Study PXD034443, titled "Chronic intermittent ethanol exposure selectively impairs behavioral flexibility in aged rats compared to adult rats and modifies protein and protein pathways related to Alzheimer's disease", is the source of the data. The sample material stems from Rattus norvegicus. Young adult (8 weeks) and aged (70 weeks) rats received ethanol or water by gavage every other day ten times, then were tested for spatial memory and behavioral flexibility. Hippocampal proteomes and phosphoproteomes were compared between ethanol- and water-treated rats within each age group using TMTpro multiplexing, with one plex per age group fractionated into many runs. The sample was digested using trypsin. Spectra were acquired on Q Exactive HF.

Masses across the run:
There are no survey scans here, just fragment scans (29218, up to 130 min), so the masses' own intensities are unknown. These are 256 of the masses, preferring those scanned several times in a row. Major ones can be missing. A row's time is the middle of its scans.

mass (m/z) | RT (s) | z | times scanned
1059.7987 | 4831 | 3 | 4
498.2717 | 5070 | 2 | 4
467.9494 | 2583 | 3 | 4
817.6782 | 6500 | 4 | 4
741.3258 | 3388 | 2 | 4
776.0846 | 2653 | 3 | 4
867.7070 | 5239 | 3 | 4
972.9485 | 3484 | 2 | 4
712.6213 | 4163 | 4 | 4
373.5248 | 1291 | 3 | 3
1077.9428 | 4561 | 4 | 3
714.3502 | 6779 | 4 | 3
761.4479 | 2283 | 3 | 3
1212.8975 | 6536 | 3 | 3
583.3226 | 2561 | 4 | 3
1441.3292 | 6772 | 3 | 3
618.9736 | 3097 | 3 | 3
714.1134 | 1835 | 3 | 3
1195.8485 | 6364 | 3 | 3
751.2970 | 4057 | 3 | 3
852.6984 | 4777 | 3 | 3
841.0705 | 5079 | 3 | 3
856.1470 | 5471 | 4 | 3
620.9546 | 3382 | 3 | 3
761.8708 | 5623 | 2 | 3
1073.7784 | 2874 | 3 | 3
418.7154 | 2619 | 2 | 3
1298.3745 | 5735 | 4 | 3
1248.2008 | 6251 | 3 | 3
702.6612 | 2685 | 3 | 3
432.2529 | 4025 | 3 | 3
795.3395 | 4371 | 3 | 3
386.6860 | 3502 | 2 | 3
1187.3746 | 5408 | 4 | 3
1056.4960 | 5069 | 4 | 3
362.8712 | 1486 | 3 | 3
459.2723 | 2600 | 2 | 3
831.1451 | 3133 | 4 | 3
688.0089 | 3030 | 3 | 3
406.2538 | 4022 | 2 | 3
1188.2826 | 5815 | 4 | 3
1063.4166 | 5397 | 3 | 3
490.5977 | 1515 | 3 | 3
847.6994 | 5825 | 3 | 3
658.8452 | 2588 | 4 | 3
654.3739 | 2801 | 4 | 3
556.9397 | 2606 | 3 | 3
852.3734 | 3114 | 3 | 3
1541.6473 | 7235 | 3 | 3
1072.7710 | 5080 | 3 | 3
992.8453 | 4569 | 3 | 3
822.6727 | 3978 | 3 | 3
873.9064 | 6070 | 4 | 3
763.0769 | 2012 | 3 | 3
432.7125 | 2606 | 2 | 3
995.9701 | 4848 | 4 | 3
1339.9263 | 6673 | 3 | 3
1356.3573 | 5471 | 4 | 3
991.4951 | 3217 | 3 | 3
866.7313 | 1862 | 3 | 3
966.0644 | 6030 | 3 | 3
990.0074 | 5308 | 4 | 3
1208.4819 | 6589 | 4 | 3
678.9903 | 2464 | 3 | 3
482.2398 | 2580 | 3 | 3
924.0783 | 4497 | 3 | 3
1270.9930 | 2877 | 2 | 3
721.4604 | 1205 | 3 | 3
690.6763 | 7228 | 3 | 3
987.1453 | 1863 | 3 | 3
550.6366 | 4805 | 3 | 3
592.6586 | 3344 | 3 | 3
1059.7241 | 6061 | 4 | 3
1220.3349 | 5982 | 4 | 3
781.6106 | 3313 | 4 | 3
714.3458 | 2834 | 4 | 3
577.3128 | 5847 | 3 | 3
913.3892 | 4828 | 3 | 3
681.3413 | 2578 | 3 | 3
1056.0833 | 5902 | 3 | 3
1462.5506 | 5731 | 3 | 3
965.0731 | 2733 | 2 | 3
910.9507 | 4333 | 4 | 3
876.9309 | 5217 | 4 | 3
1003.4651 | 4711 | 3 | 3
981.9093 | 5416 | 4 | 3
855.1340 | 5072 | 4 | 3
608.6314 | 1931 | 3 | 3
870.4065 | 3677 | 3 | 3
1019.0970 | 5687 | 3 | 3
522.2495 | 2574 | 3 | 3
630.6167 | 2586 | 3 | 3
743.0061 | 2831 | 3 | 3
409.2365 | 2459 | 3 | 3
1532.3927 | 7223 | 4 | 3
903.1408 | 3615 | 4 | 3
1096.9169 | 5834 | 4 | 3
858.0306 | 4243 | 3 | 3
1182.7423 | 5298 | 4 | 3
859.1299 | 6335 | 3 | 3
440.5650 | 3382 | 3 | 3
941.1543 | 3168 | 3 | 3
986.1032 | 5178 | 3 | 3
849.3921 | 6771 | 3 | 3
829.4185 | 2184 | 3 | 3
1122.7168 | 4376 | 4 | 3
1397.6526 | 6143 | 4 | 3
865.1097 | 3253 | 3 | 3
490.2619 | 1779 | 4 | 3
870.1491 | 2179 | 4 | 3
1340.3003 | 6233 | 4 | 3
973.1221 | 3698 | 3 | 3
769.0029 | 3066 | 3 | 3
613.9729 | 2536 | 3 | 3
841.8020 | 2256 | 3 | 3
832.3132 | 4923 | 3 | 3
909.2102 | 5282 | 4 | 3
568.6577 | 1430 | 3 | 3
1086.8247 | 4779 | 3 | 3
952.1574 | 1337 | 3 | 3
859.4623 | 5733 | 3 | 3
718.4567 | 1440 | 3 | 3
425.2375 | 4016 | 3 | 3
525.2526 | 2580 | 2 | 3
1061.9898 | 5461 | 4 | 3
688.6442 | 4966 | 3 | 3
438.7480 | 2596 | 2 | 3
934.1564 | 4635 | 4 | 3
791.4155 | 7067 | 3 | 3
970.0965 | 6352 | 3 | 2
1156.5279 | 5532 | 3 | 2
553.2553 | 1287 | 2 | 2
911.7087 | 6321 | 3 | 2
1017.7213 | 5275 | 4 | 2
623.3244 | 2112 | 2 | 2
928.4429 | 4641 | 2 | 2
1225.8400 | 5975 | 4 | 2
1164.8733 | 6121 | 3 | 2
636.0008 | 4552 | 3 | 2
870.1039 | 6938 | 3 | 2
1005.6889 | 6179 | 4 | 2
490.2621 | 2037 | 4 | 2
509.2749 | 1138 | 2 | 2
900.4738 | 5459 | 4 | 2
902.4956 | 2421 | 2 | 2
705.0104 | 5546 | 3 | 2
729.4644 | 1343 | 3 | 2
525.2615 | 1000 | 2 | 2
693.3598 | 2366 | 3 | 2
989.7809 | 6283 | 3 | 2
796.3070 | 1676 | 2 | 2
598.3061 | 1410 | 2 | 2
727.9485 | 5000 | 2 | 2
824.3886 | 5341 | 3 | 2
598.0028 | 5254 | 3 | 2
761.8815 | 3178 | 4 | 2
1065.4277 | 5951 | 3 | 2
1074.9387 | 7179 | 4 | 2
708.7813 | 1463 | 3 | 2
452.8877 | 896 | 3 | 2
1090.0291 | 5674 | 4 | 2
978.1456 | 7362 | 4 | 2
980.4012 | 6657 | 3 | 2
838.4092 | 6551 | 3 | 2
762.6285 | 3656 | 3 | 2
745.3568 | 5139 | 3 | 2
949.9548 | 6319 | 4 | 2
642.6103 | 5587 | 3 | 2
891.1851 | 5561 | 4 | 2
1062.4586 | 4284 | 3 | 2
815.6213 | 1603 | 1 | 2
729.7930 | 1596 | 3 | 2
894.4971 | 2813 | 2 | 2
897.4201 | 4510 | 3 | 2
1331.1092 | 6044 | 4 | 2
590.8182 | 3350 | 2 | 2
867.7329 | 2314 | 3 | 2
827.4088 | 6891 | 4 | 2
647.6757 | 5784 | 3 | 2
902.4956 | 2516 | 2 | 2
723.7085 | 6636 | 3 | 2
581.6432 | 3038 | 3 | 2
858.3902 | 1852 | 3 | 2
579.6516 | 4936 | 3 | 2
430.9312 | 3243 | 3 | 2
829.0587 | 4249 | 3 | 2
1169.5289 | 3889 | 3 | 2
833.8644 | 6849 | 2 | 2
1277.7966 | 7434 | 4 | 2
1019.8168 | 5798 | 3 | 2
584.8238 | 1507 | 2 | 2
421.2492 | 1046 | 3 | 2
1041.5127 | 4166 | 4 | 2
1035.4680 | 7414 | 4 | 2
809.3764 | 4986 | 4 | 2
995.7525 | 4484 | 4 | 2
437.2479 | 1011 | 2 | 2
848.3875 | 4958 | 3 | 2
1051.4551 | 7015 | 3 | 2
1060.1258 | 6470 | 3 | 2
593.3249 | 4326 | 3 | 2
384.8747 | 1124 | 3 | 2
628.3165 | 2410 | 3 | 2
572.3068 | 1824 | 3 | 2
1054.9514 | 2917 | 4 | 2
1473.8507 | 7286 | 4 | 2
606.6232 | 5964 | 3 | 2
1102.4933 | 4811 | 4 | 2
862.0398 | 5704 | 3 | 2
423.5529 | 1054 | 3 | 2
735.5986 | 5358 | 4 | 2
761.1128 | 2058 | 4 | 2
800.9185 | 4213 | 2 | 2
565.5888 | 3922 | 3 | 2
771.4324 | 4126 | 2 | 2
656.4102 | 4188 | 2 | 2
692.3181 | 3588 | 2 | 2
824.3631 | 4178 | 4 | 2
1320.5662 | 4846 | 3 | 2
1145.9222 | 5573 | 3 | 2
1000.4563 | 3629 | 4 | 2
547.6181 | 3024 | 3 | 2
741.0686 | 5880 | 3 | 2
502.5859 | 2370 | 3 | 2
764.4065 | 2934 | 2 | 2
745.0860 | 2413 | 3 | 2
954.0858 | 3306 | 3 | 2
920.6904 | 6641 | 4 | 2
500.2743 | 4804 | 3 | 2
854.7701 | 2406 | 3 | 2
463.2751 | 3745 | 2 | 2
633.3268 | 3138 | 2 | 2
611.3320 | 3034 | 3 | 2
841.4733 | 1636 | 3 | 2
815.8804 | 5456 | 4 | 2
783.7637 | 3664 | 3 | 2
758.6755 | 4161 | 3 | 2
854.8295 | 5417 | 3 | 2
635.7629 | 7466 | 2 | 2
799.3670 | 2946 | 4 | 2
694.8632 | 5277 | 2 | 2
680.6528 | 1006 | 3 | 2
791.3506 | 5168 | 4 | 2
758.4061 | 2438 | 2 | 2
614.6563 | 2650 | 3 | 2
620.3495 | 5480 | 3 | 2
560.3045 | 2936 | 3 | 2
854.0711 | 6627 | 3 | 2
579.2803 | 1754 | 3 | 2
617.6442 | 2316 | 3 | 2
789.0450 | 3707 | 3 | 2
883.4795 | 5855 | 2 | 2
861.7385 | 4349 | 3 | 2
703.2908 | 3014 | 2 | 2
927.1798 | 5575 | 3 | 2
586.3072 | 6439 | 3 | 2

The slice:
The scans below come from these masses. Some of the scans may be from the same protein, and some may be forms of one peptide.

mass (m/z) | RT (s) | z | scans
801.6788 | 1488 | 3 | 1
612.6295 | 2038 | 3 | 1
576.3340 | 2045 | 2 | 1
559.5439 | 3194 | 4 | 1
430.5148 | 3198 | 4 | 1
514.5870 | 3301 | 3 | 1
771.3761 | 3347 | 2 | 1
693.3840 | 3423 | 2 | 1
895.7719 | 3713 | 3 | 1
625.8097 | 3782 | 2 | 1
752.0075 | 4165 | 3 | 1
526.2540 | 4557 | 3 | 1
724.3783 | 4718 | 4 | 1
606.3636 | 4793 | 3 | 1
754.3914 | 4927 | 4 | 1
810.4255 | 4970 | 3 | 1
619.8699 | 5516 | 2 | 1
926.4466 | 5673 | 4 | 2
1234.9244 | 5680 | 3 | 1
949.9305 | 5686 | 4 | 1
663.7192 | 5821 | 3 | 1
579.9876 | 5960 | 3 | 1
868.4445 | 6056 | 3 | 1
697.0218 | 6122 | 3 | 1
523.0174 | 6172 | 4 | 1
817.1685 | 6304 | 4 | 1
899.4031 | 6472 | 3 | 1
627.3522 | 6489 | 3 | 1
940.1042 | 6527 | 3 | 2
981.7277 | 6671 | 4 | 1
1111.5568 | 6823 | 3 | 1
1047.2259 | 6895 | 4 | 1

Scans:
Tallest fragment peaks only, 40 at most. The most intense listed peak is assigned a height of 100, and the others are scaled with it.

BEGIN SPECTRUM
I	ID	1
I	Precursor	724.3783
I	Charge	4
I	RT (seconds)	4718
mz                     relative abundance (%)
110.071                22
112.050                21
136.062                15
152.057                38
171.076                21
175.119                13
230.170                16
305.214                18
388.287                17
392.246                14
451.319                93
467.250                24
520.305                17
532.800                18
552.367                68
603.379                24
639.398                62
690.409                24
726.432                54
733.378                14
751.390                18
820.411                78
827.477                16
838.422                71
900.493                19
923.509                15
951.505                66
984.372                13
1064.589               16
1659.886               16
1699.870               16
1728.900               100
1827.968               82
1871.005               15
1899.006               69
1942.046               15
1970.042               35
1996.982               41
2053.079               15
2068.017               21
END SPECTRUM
Peak labels: y(1) +K(+304.21) = 451.319, y(2) +T = 552.367, y(3) +S = 639.398, y(4) +S = 726.432, y(5) +T = 827.477, y(13) = 1699.870, b(1) +(+304.21)-S = 392.246, b(2) +Q = 520.305, b(5) +SSG = 751.390, b(6) +S = 838.422, b(7) +L = 951.505, b(8) +I = 1064.589, b(13) = 1659.886, b(16) +S(+79.97)VA = 1996.982, b(17) +A = 2068.017, y(15)-98(2+) = 923.509, b(5)-18 = 733.378, b(6)-18 = 820.411, b(14)-98 = 1728.900, b(15)-98 = 1827.968, b(16)-98 = 1899.006, b(17)-98 = 1970.042, intact tag = 305.214
Best candidate: (+304.21)-SQSSGSLIMPRPNS(+79.97)VAATSSTK(+304.21)
ID confidence: almost certain
Next best: none

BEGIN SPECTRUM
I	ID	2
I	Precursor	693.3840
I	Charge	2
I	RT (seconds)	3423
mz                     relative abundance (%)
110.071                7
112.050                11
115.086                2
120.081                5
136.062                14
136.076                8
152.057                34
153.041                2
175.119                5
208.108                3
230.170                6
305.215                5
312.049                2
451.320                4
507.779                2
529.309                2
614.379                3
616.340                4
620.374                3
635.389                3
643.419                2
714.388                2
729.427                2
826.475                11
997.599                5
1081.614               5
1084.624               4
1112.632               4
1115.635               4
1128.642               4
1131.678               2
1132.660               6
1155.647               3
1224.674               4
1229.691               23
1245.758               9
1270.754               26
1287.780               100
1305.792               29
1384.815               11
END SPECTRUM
Peak labels: y(1) +R = 175.119, y(4)-98(2+) = 208.108, y(7)-98 = 714.388, b(3)-18 = 643.419, intact tag = 305.215
Best candidate: (+304.21)-RLSLVS(+79.97)NGR
ID confidence: about even
Next best: (+304.21)-RLS(+79.97)LVSNGR (about even)

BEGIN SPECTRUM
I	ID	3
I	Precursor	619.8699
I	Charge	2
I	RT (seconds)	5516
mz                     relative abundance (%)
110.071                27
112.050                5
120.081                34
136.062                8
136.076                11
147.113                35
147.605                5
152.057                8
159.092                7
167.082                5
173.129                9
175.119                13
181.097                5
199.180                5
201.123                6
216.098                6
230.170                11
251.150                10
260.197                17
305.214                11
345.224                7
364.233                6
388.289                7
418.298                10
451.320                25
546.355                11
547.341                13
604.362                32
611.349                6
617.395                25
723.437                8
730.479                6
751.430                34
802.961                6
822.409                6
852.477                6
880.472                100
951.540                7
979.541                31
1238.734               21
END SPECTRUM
Peak labels: none made
Best candidate: unknown

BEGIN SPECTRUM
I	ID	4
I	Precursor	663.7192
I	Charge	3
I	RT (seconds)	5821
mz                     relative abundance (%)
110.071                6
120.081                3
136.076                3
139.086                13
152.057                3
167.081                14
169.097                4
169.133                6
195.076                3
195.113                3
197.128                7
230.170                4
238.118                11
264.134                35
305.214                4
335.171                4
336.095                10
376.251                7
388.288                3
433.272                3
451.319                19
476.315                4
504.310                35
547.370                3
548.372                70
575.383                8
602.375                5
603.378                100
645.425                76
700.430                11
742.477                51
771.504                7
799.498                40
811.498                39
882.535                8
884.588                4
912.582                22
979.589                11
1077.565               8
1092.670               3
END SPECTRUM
Peak labels: y(1) +K(+304.21) = 451.319, y(2) +P = 548.372, y(3) +P = 645.425, y(4) +P = 742.477, y(7) +PAS(+79.97) = 1077.565, b(1) +(+304.21)-A = 376.251, b(2) +G = 433.272, b(3) +A = 504.310, b(4) +V = 603.378, b(5) +P = 700.430, b(6) +V = 799.498, b(7) +L = 912.582, y(5)-98 = 811.498, y(6)-98 = 882.535, y(7)-98 = 979.589, y(8)-98 = 1092.670, a(3) = 476.315, a(4) = 575.383, a(6) = 771.504, a(7) = 884.588, internal PA = 169.097, internal VP-28 = 169.133, internal PP = 195.113, internal VP = 197.128, internal PAS(+79.97) = 336.095, intact tag = 305.214
Best candidate: (+304.21)-AGAVPVLPAS(+79.97)PPPK(+304.21)
ID confidence: almost certain
Next best: none

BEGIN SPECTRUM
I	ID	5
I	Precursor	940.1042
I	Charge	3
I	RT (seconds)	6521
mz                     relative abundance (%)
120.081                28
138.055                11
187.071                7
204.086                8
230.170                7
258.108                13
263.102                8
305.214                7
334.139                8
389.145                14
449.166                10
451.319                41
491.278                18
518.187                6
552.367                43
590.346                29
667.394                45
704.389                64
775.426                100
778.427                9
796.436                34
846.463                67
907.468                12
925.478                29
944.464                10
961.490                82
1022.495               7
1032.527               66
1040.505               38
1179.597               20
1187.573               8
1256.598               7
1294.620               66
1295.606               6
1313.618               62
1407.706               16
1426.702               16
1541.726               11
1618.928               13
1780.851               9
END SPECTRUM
Peak labels: y(1) +K(+304.21) = 451.319, y(2) +T = 552.367, y(3) +D = 667.394, y(4) +E = 796.436, y(5) +E = 925.478, y(6) +D = 1040.505, y(7) +F = 1187.573, b(2) +(+304.21)-GE = 491.278, b(3) +V = 590.346, b(4) +N = 704.389, b(5) +A = 775.426, b(6) +A = 846.463, b(7) +D = 961.490, b(8) +A = 1032.527, b(9) +F = 1179.597, b(10) +D = 1294.620, b(11) +I = 1407.706, y(4)-18 = 778.427, y(5)-18 = 907.468, y(6)-18 = 1022.495, y(8)-98 = 1256.598, y(9)-98 = 1313.618, y(10)-98 = 1426.702, y(11)-98 = 1541.726, b(7)-17 = 944.464, internal AD = 187.071, internal AAD = 258.108, internal FD = 263.102, internal DAF = 334.139, internal DAFD = 449.166, immonium F = 120.081, intact tag = 305.214
Best candidate: (+304.21)-GEVNAADAFDIGS(+79.97)FDEEDTK(+304.21)
ID confidence: almost certain
Next best: none

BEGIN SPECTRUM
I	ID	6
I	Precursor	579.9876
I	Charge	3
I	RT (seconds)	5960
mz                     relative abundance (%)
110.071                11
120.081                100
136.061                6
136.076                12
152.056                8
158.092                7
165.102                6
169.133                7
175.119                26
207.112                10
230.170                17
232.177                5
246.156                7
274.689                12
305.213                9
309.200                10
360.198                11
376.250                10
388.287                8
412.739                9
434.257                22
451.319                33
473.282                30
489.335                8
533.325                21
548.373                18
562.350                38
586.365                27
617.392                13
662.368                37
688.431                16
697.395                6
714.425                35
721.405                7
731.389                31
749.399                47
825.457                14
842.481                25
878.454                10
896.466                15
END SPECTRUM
Peak labels: y(1) +R = 175.119, y(2) +A = 246.156, y(3) +N = 360.198, y(4) +L = 473.282, y(5) +L = 586.365, y(6) +Q = 714.425, y(7) +Q = 842.481, b(1) +(+304.21)-E = 434.257, b(2) +V = 533.325, b(3) +E = 662.368, b(4) +S = 749.399, b(5) +F = 896.466, y(1)-17 = 158.092, y(6)-17 = 697.395, y(7)-17 = 825.457, b(4)-18 = 731.389, b(5)-18 = 878.454, a(4) = 721.405, immonium F = 120.081, intact tag = 305.213
Best candidate: (+304.21)-EVESFQQLLNAR
ID confidence: almost certain
Next best: none

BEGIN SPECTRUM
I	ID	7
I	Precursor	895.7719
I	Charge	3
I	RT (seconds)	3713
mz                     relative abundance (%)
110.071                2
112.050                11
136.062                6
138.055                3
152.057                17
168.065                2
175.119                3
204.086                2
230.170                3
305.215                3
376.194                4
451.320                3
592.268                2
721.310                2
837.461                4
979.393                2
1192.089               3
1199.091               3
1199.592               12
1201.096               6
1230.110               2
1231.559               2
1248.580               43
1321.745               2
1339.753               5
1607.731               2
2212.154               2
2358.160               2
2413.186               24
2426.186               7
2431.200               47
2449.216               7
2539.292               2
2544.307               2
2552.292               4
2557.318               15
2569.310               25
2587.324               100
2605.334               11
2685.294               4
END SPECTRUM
Peak labels: y(1) +R = 175.119, y(4) +GGS = 376.194, y(6) +SE = 592.268, y(7) +E = 721.310, y(9) +EE = 979.393, y(11) +IR = 1248.580, y(14) +LMD = 1607.731, y(11)-17 = 1231.559, b(7)-98 = 1339.753, b(14)-98 = 2212.154, p = 2685.294, intact tag = 305.215
Best candidate: (+304.21)-K(+304.21)SSS(+79.97)LMDIREEESEGGSR
ID confidence: less likely
Next best: (+304.21)-K(+304.21)S(+79.97)SSLMDIREEESEGGSR (less likely); (+304.21)-K(+304.21)SS(+79.97)SLMDIREEESEGGSR (less likely)

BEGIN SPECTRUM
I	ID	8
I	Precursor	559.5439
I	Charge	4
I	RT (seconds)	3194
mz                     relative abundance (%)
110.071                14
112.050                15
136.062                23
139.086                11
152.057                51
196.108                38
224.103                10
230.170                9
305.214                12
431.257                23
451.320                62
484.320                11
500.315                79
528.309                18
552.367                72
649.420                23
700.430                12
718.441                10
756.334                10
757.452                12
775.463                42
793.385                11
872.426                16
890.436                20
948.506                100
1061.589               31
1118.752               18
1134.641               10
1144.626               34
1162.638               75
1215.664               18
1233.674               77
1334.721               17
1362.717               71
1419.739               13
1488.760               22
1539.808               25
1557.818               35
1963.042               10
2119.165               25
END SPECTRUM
Peak labels: y(1) +K(+304.21) = 451.320, y(2) +T = 552.367, y(3) +P = 649.420, b(6) = 948.506, b(7) +I = 1061.589, b(8) +T = 1162.638, b(9) +A = 1233.674, b(10) +E = 1362.717, b(11) +G = 1419.739, y(4)-98 = 718.441, y(5)-98 = 775.463, b(8)-18 = 1144.626, b(9)-18 = 1215.664, b(12)-98 = 1488.760, a(8) = 1134.641, a(10) = 1334.721, intact tag = 305.214
Best candidate: (+304.21)-RSPSTDITAEGS(+79.97)PTK(+304.21)
ID confidence: almost certain
Next best: none

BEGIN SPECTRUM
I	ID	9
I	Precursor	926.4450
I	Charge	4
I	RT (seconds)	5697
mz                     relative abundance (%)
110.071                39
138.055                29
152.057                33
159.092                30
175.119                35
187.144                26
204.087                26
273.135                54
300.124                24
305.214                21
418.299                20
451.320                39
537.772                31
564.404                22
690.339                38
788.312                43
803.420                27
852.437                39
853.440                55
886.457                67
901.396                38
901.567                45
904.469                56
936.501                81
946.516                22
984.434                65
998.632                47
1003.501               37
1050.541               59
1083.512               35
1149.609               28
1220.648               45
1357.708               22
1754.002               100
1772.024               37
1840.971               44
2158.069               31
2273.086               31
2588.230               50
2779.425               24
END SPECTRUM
Peak labels: y(1) +R = 175.119, y(9) = 936.501, y(10) +N = 1050.541, y(11) +V = 1149.609, y(12) +A = 1220.648, y(13) +H = 1357.708, y(20) = 2158.069, y(21) +D = 2273.086, y(24) +SDI = 2588.230, b(4) = 788.312, b(5) +I = 901.396, b(4)-98 = 690.339, b(5)-98 = 803.420, b(6)-98 = 904.469, b(6)-18 = 984.434, immonium H = 110.071, intact tag = 305.214
Best candidate: (+304.21)-SNS(+79.97)DITISDIDTEDVLDQHAVNPNTGAALHR
ID confidence: about even
Next best: (+304.21)-S(+79.97)NSDITISDIDTEDVLDQHAVNPNTGAALHR (less likely)

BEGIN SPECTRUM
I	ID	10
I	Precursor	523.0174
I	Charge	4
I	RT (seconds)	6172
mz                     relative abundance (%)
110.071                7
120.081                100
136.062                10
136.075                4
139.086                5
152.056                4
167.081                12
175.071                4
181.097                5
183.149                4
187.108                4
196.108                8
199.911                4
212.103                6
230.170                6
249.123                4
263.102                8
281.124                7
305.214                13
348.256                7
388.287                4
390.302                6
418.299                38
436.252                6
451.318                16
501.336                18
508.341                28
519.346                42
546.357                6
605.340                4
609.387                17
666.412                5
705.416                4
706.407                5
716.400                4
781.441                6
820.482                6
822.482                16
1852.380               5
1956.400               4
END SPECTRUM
Peak labels: y(1) +K(+304.21) = 451.318, y(2) +G = 508.341, y(3) +T = 609.387, y(5) +PN = 820.482, b(1) +(+304.21)-L = 418.299, b(2) +T = 519.346, b(3) +F = 666.412, b(4) +D = 781.441, y(4)-18 = 705.416, y(4)-17 = 706.407, b(2)-18 = 501.336, a(1) = 390.302, internal SS = 175.071, internal PN = 212.103, internal TF = 249.123, internal FD = 263.102, immonium F = 120.081, intact tag = 305.214
Best candidate: (+304.21)-LTFDSSFS(+79.97)PNTGK(+304.21)
ID confidence: about even
Next best: (+304.21)-LTFDSS(+79.97)FSPNTGK(+304.21) (less likely); (+304.21)-LTFDS(+79.97)SFSPNTGK(+304.21) (less likely)

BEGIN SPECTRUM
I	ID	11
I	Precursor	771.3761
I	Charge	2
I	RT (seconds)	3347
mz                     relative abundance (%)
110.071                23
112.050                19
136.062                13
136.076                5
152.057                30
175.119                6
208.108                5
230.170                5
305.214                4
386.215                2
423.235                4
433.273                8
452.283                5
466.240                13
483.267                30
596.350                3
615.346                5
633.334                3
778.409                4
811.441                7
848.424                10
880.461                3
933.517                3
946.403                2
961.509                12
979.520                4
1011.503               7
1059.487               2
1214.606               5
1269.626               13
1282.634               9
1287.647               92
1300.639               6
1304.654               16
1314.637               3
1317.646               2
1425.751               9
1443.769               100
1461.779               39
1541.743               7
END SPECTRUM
Peak labels: y(1) +R = 175.119, y(3) +PN = 386.215, y(4) +P = 483.267, y(5) +I = 596.350, y(8) +SGA = 811.441, b(1) +(+304.21)-Q = 433.273, b(6) = 946.403, b(7) +I = 1059.487, y(4)-17 = 466.240, y(9)-98 = 880.461, y(10)-98 = 1011.503, b(3)-98 = 633.334, b(6)-98 = 848.424, b(7)-98 = 961.509, p = 1541.743, intact tag = 305.214
Best candidate: (+304.21)-QMS(+79.97)SGAIPPNR
ID confidence: almost certain
Next best: none

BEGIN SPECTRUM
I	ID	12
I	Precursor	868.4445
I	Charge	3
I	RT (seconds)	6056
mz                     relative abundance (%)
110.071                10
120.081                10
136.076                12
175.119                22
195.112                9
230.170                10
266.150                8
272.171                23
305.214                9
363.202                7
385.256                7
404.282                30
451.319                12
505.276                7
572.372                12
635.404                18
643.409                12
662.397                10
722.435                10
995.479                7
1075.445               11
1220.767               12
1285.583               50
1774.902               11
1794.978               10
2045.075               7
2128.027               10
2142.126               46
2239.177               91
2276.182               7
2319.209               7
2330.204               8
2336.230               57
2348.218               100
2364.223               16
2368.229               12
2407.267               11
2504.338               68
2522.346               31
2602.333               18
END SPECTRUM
Peak labels: y(1) +R = 175.119, y(9) = 1075.445, y(11) +PL = 1285.583, y(13) +GK(+304.21) = 1774.902, b(2)-98 = 505.276, b(6)-98 = 1220.767, immonium Y = 136.076, intact tag = 305.214
Best candidate: (+304.21)-MS(+79.97)LLGK(+304.21)PLSYTSSQSC(+57.02)R
ID confidence: highly likely
Next best: none

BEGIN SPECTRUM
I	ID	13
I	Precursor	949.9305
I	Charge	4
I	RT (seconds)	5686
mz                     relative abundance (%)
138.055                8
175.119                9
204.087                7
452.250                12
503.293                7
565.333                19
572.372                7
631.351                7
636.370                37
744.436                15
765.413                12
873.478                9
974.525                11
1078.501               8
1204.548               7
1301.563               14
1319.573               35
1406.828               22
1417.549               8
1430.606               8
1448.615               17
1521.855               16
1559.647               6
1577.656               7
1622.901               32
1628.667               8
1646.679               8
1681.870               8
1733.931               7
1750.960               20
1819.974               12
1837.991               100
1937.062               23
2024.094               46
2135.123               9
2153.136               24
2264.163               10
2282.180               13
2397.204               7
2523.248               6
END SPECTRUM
Peak labels: y(1) +R = 175.119, y(4) +NTL = 503.293, y(5) +Q = 631.351, y(6) +L = 744.436, y(7) +E = 873.478, y(8) +T = 974.525, y(9) +K(+304.21) = 1406.828, y(10) +D = 1521.855, y(11) +T = 1622.901, y(12) +Q = 1750.960, y(13) +S = 1837.991, y(14) +V = 1937.062, y(15) +S = 2024.094, y(16) +E = 2153.136, y(17) +E = 2282.180, y(18) +D = 2397.204, b(1) +(+304.21)-M(+15.99) = 452.250, b(2) +L = 565.333, b(3) +A = 636.370, b(4) +E = 765.413, y(12)-17 = 1733.931, y(13)-18 = 1819.974, y(16)-18 = 2135.123, y(17)-18 = 2264.163, y(20)-98 = 2523.248, b(3)-64 = 572.372, b(7)-98 = 1078.501, b(10)-98 = 1417.549
Best candidate: (+304.21)-M(+15.99)LAES(+79.97)DES(+79.97)GDEESVSQTDK(+304.21)TELQNTLR
ID confidence: almost certain
Next best: none

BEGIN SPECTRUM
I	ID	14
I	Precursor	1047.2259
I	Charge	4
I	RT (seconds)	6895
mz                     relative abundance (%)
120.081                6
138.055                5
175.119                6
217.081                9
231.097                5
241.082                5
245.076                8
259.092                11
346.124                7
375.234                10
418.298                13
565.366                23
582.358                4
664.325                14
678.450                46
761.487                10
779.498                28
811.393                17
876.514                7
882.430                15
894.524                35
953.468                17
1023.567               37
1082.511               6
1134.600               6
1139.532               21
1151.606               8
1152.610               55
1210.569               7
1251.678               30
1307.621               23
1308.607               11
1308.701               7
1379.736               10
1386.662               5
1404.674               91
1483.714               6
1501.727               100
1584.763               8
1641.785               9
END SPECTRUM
Peak labels: y(1) +R = 175.119, y(3) +SL = 375.234, y(6) +SSD = 664.325, y(7) +F = 811.393, y(8) +A = 882.430, y(9) +A = 953.468, y(10) +E = 1082.511, y(11) +G = 1139.532, y(12) +A = 1210.569, y(13) +P = 1307.621, y(14) +P = 1404.674, y(15) +P = 1501.727, b(1) +(+304.21)-L = 418.298, b(2) +F = 565.366, b(3) +I = 678.450, b(4) +T = 779.498, b(5) +D = 894.524, b(6) +E = 1023.567, b(7) +E = 1152.610, b(8) +V = 1251.678, b(9) +G = 1308.701, b(10) +A = 1379.736, y(14)-18 = 1386.662, y(15)-18 = 1483.714, y(16)-98 = 1584.763, y(17)-98 = 1641.785, b(4)-18 = 761.487, b(5)-18 = 876.514, b(7)-18 = 1134.600, internal TD = 217.081, internal ET = 231.097, internal EE-18 = 241.082, internal DE = 245.076, internal EE = 259.092, internal TDE = 346.124, immonium F = 120.081
Best candidate: (+304.21)-LFITDEEVGAEETETDTFDGT(+79.97)PPPAGEAAFSSDSLR
ID confidence: highly likely
Next best: none

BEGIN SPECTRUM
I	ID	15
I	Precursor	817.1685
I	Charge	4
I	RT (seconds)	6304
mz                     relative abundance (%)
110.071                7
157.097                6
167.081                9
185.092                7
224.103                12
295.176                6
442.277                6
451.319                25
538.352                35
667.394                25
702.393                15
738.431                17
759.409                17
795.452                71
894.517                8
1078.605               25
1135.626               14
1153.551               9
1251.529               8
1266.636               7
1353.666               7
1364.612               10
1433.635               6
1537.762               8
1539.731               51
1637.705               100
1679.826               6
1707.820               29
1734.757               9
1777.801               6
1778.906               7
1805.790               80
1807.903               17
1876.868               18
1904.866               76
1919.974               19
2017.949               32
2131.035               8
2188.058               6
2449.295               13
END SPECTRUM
Peak labels: y(1) +K(+304.21) = 451.319, y(2) +S = 538.352, y(3) +E = 667.394, y(4) +A = 738.431, y(5) +G = 795.452, y(6) +V = 894.517, y(8) +PS = 1078.605, y(9) +G = 1135.626, b(8) = 1251.529, b(9) +L = 1364.612, b(12) +SGE = 1637.705, b(13) +P = 1734.757, b(14) +A = 1805.790, b(15) +V = 1904.866, b(16) +L = 2017.949, b(17) +L = 2131.035, b(18) +G = 2188.058, b(5)-98 = 759.409, b(8)-98 = 1153.551, b(9)-98 = 1266.636, b(10)-98 = 1353.666, b(10)-18 = 1433.635, b(12)-98 = 1539.731, b(14)-98 = 1707.820, b(16)-98 = 1919.974, a(14) = 1777.801, a(15) = 1876.868, internal VG = 157.097, internal PS-18 = 167.081, internal PS = 185.092, immonium H = 110.071
Best candidate: (+304.21)-AGWAS(+79.97)PC(+57.02)HLSGEPAVLLGPSVGAESK(+304.21)
ID confidence: almost certain
Next best: none

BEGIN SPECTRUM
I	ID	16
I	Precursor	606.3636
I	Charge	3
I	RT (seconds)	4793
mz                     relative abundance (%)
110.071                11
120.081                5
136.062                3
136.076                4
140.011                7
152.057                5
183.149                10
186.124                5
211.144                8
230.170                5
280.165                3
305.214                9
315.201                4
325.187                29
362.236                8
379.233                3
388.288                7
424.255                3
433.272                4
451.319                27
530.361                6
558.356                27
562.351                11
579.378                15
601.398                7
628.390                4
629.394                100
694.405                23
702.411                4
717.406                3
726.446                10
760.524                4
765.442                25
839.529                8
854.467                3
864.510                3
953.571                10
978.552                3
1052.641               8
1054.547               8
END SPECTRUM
Peak labels: y(1) +K(+304.21) = 451.319, y(2) +Q = 579.378, y(3) +D = 694.405, y(4) +A = 765.442, y(5) +V = 864.510, y(6) +N = 978.552, b(1) +(+304.21)-G = 362.236, b(3) +PV = 558.356, b(4) +A = 629.394, b(5) +P = 726.446, b(6) +L = 839.529, b(7) +N = 953.571, b(8) +V = 1052.641, y(2)-17 = 562.351, a(3) = 530.361, a(4) = 601.398, internal PL-28 = 183.149, internal PL = 211.144, internal PLN = 325.187, internal PLNV = 424.255, intact tag = 305.214
Best candidate: (+304.21)-GPVAPLNVADQK(+304.21)
ID confidence: almost certain
Next best: none

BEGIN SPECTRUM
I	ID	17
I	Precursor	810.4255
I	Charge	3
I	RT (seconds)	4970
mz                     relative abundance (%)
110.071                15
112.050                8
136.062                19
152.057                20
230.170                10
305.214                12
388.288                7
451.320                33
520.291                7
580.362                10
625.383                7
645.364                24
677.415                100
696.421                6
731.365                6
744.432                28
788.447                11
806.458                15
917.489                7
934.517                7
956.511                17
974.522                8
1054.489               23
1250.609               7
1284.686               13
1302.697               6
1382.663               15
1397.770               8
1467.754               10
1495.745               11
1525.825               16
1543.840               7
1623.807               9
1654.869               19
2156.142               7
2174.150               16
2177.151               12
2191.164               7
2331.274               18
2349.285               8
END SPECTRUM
Peak labels: y(1) +K(+304.21) = 451.320, y(2) +E = 580.362, y(3) +P = 677.415, y(4) +E = 806.458, y(5) +Q = 934.517, b(6) = 1054.489, b(10) = 1382.663, b(11) +L = 1495.745, b(12) +Q = 1623.807, y(4)-18 = 788.447, y(5)-17 = 917.489, b(3)-98 = 645.364, b(4)-98 = 744.432, b(6)-98 = 956.511, b(8)-18 = 1250.609, b(10)-98 = 1284.686, b(11)-98 = 1397.770, b(12)-98 = 1525.825, b(13)-98 = 1654.869, a(11) = 1467.754, intact tag = 305.214
Best candidate: (+304.21)-DRS(+79.97)VPDLTGGLQEPEK(+304.21)
ID confidence: almost certain
Next best: none

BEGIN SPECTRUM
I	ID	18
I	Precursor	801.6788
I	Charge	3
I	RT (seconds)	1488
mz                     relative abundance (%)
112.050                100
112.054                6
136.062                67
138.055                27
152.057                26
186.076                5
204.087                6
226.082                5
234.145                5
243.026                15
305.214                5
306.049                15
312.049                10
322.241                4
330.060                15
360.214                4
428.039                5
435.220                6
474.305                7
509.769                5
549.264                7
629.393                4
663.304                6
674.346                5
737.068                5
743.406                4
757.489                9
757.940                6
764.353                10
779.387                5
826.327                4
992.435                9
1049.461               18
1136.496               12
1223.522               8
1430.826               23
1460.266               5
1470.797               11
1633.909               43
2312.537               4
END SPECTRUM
Peak labels: none made
Best candidate: not identified

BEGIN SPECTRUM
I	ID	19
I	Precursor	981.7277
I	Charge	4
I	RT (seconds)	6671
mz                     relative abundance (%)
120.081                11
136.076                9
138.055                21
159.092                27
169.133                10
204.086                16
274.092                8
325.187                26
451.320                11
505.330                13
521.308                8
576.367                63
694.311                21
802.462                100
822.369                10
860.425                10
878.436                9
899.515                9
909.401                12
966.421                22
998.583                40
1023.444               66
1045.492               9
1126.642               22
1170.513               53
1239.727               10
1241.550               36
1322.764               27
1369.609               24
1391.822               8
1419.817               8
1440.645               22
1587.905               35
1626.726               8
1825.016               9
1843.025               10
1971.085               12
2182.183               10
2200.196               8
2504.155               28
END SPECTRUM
Peak labels: y(7) = 694.311, y(8) +Q = 822.369, y(9) +S = 909.401, y(10) +G = 966.421, y(11) +G = 1023.444, y(12) +F = 1170.513, y(13) +A = 1241.550, y(14) +Q = 1369.609, y(15) +A = 1440.645, y(16) +W = 1626.726, y(25) = 2504.155, b(2) +(+304.21)-SL = 505.330, b(3) +A = 576.367, b(5) +PE = 802.462, b(6) +P = 899.515, b(7) +V = 998.583, b(8) +Q = 1126.642, b(9) +I = 1239.727, b(10)-98 = 1322.764, b(11)-98 = 1419.817, b(13)-98 = 1587.905, b(16)-98 = 1843.025, b(17)-98 = 1971.085, b(19)-98 = 2200.196, internal PVQ = 325.187, immonium F = 120.081, immonium W = 159.092
Best candidate: (+304.21)-SLAPEPVQIT(+79.97)PPAPSAQQTWAQAFGGSQGNSSSSR
ID confidence: almost certain
Next best: none

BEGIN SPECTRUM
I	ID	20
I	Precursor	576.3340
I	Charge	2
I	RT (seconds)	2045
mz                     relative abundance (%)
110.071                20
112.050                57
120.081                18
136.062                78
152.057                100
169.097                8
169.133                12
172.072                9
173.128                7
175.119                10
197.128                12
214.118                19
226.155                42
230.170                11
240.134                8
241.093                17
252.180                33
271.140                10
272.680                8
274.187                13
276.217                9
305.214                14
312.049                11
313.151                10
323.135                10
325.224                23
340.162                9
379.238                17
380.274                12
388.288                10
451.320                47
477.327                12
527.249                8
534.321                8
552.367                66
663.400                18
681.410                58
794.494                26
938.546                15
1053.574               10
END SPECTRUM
Peak labels: y(1) +K(+304.21) = 451.320, y(2) +T = 552.367, y(3) +E = 681.410, y(4) +L = 794.494, y(6) +GS = 938.546, b(2) +VN = 214.118, b(3) +G = 271.140, y(3)-18 = 663.400, b(4)-18 = 340.162, intact tag = 305.214
Best candidate: VNGSLETK(+304.21)
ID confidence: almost certain
Next best: none

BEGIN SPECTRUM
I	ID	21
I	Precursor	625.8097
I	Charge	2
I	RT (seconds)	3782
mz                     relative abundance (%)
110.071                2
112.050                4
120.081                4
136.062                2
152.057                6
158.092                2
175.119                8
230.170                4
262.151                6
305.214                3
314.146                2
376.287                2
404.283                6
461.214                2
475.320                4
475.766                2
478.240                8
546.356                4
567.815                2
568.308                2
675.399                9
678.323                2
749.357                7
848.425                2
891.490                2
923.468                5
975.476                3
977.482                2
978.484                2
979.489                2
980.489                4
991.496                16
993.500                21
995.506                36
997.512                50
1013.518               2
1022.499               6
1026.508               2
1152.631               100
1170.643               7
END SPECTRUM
Peak labels: y(1) +R = 175.119, y(2) +S = 262.151, b(1) +(+304.21)-V = 404.283, b(2) +A = 475.320, b(3) +A = 546.356, b(4) +E = 675.399, y(1)-17 = 158.092, y(4)-98 = 478.240, y(6)-98 = 678.323, y(7)-98 = 749.357, b(6)-98 = 891.490, a(1) = 376.287, immonium F = 120.081, intact tag = 305.214
Best candidate: (+304.21)-VAAEFS(+79.97)SR
ID confidence: almost certain
Next best: none

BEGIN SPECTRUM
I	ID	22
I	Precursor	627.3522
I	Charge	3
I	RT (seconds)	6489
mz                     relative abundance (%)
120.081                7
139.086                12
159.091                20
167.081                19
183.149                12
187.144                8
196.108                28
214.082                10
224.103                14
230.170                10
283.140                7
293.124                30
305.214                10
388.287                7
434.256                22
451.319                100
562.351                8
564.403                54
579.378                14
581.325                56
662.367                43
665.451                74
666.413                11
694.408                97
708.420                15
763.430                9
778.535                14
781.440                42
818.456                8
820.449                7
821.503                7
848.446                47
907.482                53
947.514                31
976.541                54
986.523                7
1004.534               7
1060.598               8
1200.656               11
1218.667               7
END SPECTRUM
Peak labels: y(1) +K(+304.21) = 451.319, y(2) +L = 564.403, y(3) +T = 665.451, y(4) +L = 778.535, b(1) +(+304.21)-E = 434.256, b(2) +F = 581.325, b(3) +I = 694.408, b(4) +S = 781.440, b(4)-18 = 763.430, b(5)-18 = 820.449, b(6)-98 = 907.482, b(7)-98 = 1004.534, b(9)-98 = 1218.667, a(3) = 666.413, immonium F = 120.081, intact tag = 305.214
Best candidate: (+304.21)-EFISGS(+79.97)PLTLK(+304.21)
ID confidence: almost certain
Next best: none

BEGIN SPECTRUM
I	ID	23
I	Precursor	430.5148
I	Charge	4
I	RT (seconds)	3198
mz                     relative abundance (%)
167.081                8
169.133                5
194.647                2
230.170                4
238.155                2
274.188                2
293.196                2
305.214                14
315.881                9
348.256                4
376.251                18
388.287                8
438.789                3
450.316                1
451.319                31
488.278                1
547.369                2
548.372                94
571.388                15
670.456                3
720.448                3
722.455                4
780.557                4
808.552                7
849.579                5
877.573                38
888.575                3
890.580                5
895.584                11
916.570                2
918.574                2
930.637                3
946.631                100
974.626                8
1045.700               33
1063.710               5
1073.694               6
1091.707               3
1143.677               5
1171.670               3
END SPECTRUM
Peak labels: y(1) +K(+304.21) = 451.319, y(2) +P = 548.372, b(1) +(+304.21)-A = 376.251, b(2) +K(+304.21) = 808.552, b(3)(2+) +S(+79.97) = 488.278, b(5) +PV = 1171.670, b(3)-98 = 877.573, b(4)-98 = 974.626, b(5)-98 = 1073.694, a(1) = 348.256, a(2) = 780.557, a(5) = 1143.677, intact tag = 305.214
Best candidate: (+304.21)-AK(+304.21)S(+79.97)PVPK(+304.21)
ID confidence: almost certain
Next best: none

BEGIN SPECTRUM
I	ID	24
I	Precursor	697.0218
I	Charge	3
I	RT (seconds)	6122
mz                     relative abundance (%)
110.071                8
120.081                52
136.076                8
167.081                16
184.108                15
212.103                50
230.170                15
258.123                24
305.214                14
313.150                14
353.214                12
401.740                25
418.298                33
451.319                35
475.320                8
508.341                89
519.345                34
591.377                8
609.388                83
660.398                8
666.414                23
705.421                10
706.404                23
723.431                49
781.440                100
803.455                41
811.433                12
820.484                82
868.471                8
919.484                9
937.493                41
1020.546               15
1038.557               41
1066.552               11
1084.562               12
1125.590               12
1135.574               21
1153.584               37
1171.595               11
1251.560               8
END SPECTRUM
Peak labels: y(1) +K(+304.21) = 451.319, y(2) +G = 508.341, y(3) +T = 609.388, y(4) +N = 723.431, y(5) +P = 820.484, b(1) +(+304.21)-L = 418.298, b(2) +T = 519.345, b(3) +F = 666.414, b(4) +D = 781.440, b(5) +S = 868.471, y(3)-18 = 591.377, y(4)-18 = 705.421, y(4)-17 = 706.404, y(4)-18(2+) = 353.214, y(5)-17 = 803.455, y(5)-18(2+) = 401.740, b(6)-98 = 937.493, b(7)-98 = 1084.562, b(8)-98 = 1171.595, b(8)-18 = 1251.560, internal PN-28 = 184.108, internal PN = 212.103, internal PNT = 313.150, immonium F = 120.081, intact tag = 305.214
Best candidate: (+304.21)-LTFDSS(+79.97)FSPNTGK(+304.21)
ID confidence: highly likely
Next best: (+304.21)-LTFDSSFS(+79.97)PNTGK(+304.21) (less likely)

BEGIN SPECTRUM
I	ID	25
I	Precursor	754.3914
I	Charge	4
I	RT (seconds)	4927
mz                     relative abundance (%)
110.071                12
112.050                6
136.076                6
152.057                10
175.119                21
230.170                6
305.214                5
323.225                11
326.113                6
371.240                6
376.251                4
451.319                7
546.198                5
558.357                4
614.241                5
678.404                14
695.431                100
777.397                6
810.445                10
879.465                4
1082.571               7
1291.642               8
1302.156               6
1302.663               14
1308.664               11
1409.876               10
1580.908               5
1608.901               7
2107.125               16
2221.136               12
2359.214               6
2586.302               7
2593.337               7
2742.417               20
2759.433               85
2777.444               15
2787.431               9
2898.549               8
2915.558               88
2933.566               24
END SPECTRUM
Peak labels: none made
Best candidate: unassigned

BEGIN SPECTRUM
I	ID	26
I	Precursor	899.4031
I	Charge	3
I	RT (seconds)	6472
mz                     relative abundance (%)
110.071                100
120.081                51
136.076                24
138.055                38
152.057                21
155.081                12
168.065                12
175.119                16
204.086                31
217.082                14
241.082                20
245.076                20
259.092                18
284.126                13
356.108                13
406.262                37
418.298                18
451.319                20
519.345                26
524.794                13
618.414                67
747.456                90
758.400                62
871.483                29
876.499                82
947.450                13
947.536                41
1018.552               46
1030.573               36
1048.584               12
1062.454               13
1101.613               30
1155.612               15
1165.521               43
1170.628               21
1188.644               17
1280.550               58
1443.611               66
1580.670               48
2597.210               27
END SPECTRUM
Peak labels: y(1) +R = 175.119, y(8) = 947.450, y(10) +SM = 1165.521, y(11) +D = 1280.550, y(12) +Y = 1443.611, y(13) +H = 1580.670, b(1) +(+304.21)-T = 406.262, b(5)-98 = 758.400, b(6)-98 = 871.483, b(7)-98 = 1018.552, b(8)-98 = 1155.612, immonium H = 110.071, immonium F = 120.081, immonium Y = 136.076
Best candidate: (+304.21)-TPS(+79.97)ADLFHYDSMNAVNWGMR
ID confidence: highly likely
Next best: none

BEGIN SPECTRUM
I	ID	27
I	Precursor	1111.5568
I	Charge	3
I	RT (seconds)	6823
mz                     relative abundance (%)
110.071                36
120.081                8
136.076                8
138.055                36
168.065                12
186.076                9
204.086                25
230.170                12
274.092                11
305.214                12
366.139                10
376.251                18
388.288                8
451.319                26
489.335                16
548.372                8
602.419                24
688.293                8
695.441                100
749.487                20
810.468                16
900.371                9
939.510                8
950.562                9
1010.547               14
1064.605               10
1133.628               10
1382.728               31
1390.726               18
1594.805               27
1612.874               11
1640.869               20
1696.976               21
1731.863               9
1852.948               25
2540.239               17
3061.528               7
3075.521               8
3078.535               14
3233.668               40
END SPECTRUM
Peak labels: y(1) +K(+304.21) = 451.319, y(3) +PF = 695.441, y(4) +D = 810.468, y(5) +E = 939.510, y(6) +A = 1010.547, y(9) +PFQ = 1382.728, y(11) +PD = 1594.805, y(12) +H = 1731.863, b(1) +(+304.21)-A = 376.251, b(2) +L = 489.335, b(3) +L = 602.419, b(4) +F = 749.487, b(6) +SN = 950.562, b(7) +N = 1064.605, b(8)-98 = 1133.628, b(10)-98 = 1390.726, b(12)-98 = 1640.869, b(14)-98 = 1852.948, b(20)-98 = 2540.239, internal PFQAED = 688.293, immonium H = 110.071, immonium F = 120.081, intact tag = 305.214
Best candidate: (+304.21)-ALLFSNNS(+79.97)QELHPDPFQAEDPFK(+304.21)
ID confidence: almost certain
Next best: none

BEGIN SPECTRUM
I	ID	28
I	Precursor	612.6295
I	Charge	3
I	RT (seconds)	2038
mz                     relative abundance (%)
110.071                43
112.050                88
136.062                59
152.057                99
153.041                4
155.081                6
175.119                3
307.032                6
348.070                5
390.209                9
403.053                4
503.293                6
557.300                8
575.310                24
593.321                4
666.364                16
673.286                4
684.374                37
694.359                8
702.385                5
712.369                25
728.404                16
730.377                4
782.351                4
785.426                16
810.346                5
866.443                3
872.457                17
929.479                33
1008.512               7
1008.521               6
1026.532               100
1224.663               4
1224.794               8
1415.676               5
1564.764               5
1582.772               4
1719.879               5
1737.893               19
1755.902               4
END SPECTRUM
Peak labels: y(1) +R = 175.119, y(4) +GTG = 390.209, y(5) +L = 503.293, y(7) +PQ = 728.404, y(8) +G = 785.426, y(9) +S = 872.457, y(10) +G = 929.479, y(11) +P = 1026.532, b(4) = 673.286, b(5) +H = 810.346, y(11)-18 = 1008.521, b(4)-98 = 575.310, b(5)-98 = 712.369, b(7)-98 = 866.443, a(5) = 782.351, internal PG = 155.081, immonium H = 110.071
Best candidate: (+304.21)-S(+79.97)SGGHPGSGPQLGTGR
ID confidence: about even
Next best: (+304.21)-SS(+79.97)GGHPGSGPQLGTGR (less likely)

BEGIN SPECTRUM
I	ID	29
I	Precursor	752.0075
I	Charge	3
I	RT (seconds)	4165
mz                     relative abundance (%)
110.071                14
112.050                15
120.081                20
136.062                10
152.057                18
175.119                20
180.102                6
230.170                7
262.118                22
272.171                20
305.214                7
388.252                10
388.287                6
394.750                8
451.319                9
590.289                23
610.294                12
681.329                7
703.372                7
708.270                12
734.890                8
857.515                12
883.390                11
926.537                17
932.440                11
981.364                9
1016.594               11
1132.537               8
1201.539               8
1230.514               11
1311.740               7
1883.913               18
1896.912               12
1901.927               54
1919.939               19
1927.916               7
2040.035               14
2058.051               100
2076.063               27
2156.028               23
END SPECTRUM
Peak labels: y(1) +R = 175.119, y(5) = 590.289, y(8) +NLD = 932.440, b(4)(2+) = 394.750, y(11)-98 = 1201.539, b(5)-98 = 857.515, intact tag = 305.214
Best candidate: (+304.21)-VLRDS(+79.97)S(+79.97)AENLDASQER
ID confidence: highly likely
Next best: none

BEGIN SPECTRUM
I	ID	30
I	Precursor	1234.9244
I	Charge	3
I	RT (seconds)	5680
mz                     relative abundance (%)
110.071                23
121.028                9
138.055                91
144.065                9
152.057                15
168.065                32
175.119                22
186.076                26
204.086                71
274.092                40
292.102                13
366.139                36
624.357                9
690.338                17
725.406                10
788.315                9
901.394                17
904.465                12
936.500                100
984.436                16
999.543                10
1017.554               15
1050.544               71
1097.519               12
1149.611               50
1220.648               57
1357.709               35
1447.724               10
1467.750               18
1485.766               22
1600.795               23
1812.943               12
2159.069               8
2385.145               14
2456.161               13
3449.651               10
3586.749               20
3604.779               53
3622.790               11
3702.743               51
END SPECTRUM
Peak labels: y(1) +R = 175.119, y(6) = 624.357, y(7) +T = 725.406, y(9) +PN = 936.500, y(10) +N = 1050.544, y(11) +V = 1149.611, y(12) +A = 1220.648, y(13) +H = 1357.709, y(14) +Q = 1485.766, y(15) +D = 1600.795, y(17) +VL = 1812.943, b(4) = 788.315, b(5) +I = 901.394, y(14)-18 = 1467.750, b(4)-98 = 690.338, b(6)-98 = 904.465, b(6)-18 = 984.436, b(7)-98 = 1017.554, b(7)-18 = 1097.519, b(11)-98 = 1447.724, b(19)-98 = 2385.145, b(20)-98 = 2456.161, p = 3702.743, immonium H = 110.071
Best candidate: (+304.21)-S(+79.97)NSDITISDIDTEDVLDQHAVNPNTGAALHR
ID confidence: about even
Next best: (+304.21)-SNS(+79.97)DITISDIDTEDVLDQHAVNPNTGAALHR (about even)

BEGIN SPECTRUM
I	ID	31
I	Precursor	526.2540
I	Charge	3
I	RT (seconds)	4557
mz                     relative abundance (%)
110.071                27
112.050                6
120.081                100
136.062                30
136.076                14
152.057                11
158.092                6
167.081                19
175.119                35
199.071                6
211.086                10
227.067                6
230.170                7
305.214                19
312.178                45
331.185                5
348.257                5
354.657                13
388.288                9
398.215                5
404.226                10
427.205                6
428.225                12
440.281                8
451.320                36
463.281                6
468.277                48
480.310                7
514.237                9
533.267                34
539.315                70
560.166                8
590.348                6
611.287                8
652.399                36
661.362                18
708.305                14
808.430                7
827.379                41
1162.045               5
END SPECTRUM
Peak labels: y(1) +R = 175.119, y(2) +H = 312.178, y(3) +D = 427.205, y(4) +S = 514.237, y(5) +P = 611.287, b(1) +(+304.21)-Y = 468.277, b(2) +A = 539.315, b(3) +L = 652.399, y(1)-17 = 158.092, y(7)-98 = 827.379, a(1) = 440.281, immonium H = 110.071, immonium F = 120.081, immonium Y = 136.076, intact tag = 305.214
Best candidate: (+304.21)-YALFS(+79.97)PSDHR
ID confidence: almost certain
Next best: none

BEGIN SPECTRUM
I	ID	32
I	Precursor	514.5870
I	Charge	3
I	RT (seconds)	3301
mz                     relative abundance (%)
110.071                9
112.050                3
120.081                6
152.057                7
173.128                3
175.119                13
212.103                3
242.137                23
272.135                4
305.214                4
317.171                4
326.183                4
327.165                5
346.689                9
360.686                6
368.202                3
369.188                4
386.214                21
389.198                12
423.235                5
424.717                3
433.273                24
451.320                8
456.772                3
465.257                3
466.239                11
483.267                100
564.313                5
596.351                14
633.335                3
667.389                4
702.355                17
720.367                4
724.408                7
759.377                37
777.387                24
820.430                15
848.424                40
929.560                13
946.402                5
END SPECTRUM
The same neutral mass as scan 11, in a different charge state. The peaks in common include that scan's b(1), b(6), y(1), y(3), y(4) and y(5).
Peak labels: y(1) +R = 175.119, y(3) +PN = 386.214, y(4) +P = 483.267, y(4)(2+) = 242.137, y(5) +I = 596.351, y(6) +A = 667.389, y(7) +G = 724.408, b(1) +(+304.21)-Q = 433.273, b(2) +M = 564.313, b(6) = 946.402, y(2)-17 = 272.135, y(3)-18 = 368.202, y(3)-17 = 369.188, y(4)-18 = 465.257, y(4)-17 = 466.239, b(3)-98 = 633.335, b(4)-98 = 720.367, b(5)-98 = 777.387, b(6)-98 = 848.424, internal PN = 212.103, intact tag = 305.214
Best candidate: (+304.21)-QMS(+79.97)SGAIPPNR
ID confidence: highly likely
Next best: (+304.21)-QMSS(+79.97)GAIPPNR (less likely)

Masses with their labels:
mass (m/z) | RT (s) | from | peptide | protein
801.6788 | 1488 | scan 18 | unassigned | -
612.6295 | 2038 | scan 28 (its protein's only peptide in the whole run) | (+304.21)-S(+79.97)SGGHPGSGPQLGTGR (site uncertain) | Gipc1 (rests on one peptide)
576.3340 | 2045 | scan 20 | VNGSLETK(+304.21) | Vdac1
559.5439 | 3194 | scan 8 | (+304.21)-RSPSTDITAEGS(+79.97)PTK(+304.21) | Kcnq5
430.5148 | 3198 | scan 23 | (+304.21)-AK(+304.21)S(+79.97)PVPK(+304.21) | Nefm
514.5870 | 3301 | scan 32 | (+304.21)-QMS(+79.97)SGAIPPNR (site uncertain) | Hcn1
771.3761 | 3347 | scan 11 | (+304.21)-QMS(+79.97)SGAIPPNR | Hcn1
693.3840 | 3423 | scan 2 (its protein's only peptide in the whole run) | (+304.21)-RLSLVS(+79.97)NGR (site uncertain) | Nsmf (rests on one peptide)
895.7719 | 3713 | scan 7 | (+304.21)-K(+304.21)SSS(+79.97)LMDIREEESEGGSR (site uncertain) | Als2
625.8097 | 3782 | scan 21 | (+304.21)-VAAEFS(+79.97)SR | Vps52
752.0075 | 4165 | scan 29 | (+304.21)-VLRDS(+79.97)S(+79.97)AENLDASQER | Bltp3a
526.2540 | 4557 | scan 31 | (+304.21)-YALFS(+79.97)PSDHR | Dis3l2
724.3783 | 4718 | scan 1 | (+304.21)-SQSSGSLIMPRPNS(+79.97)VAATSSTK(+304.21) | Tanc1
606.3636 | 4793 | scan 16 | (+304.21)-GPVAPLNVADQK(+304.21) | Slc12a2
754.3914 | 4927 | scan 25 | unassigned | -
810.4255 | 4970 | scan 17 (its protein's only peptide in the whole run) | (+304.21)-DRS(+79.97)VPDLTGGLQEPEK(+304.21) | Ankrd27 (rests on one peptide)
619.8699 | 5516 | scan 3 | unassigned | -
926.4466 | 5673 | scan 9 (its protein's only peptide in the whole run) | (+304.21)-SNS(+79.97)DITISDIDTEDVLDQHAVNPNTGAALHR (site uncertain) | Sipa1l2 (rests on one peptide)
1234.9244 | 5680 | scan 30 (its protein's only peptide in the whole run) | (+304.21)-S(+79.97)NSDITISDIDTEDVLDQHAVNPNTGAALHR (site uncertain) | Sipa1l2 (rests on one peptide)
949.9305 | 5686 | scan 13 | (+304.21)-M(+15.99)LAES(+79.97)DES(+79.97)GDEESVSQTDK(+304.21)TELQNTLR | Osbp
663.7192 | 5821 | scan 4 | (+304.21)-AGAVPVLPAS(+79.97)PPPK(+304.21) | Eps15l1
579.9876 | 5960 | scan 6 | (+304.21)-EVESFQQLLNAR | Vps52
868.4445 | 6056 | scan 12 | (+304.21)-MS(+79.97)LLGK(+304.21)PLSYTSSQSC(+57.02)R | Kcnq5
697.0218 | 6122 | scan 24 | (+304.21)-LTFDSS(+79.97)FSPNTGK(+304.21) (site uncertain) | Vdac1
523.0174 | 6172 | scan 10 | (+304.21)-LTFDSSFS(+79.97)PNTGK(+304.21) (site uncertain) | Vdac1
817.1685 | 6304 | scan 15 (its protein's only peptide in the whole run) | (+304.21)-AGWAS(+79.97)PC(+57.02)HLSGEPAVLLGPSVGAESK(+304.21) | Rai1 (rests on one peptide)
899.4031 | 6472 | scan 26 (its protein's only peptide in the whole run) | (+304.21)-TPS(+79.97)ADLFHYDSMNAVNWGMR | Similar to mKIAA0843 protein (Predicted), isoform CRA_a (A6IXJ2) (rests on one peptide)
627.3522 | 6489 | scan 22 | (+304.21)-EFISGS(+79.97)PLTLK(+304.21) | Unc79
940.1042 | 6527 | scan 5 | (+304.21)-GEVNAADAFDIGS(+79.97)FDEEDTK(+304.21) | Grk2 (or a close relative)
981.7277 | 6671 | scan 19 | (+304.21)-SLAPEPVQIT(+79.97)PPAPSAQQTWAQAFGGSQGNSSSSR | Bltp3a
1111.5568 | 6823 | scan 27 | (+304.21)-ALLFSNNS(+79.97)QELHPDPFQAEDPFK(+304.21) | Eps15l1
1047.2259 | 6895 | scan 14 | (+304.21)-LFITDEEVGAEETETDTFDGT(+79.97)PPPAGEAAFSSDSLR | Kcnq5

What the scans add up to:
- Scans 4 and 27: 2 peptides of Epidermal growth factor receptor substrate 15-like 1 (Eps15l1, A0A8I6A726). These scans cover residues 220-233 and 605-627 of its 925 residues.
- Scans 6 and 21: 2 peptides of Vacuolar protein sorting-associated protein 52 homolog (Vps52, O55166). These scans cover residues 550-557 and 585-596 of its 723 residues.
- Scans 8, 12 and 14: 3 peptides of Potassium voltage-gated channel subfamily Q member 5 (Kcnq5, F1LY25). These scans cover residues 86-102, 464-478 and 888-923 of its 951 residues.
- Scans 10, 20 and 24: 2 peptides of Non-selective voltage-gated ion channel VDAC1 (Vdac1, Q9Z2L0). These scans cover residues 54-61 and 97-109 of its 283 residues.
- Scans 19 and 29: 2 peptides of Bridge-like lipid transfer protein family member 3A (Bltp3a, A0A8I5ZTR4). These scans cover residues 273-307 and 930-945 of its 1447 residues.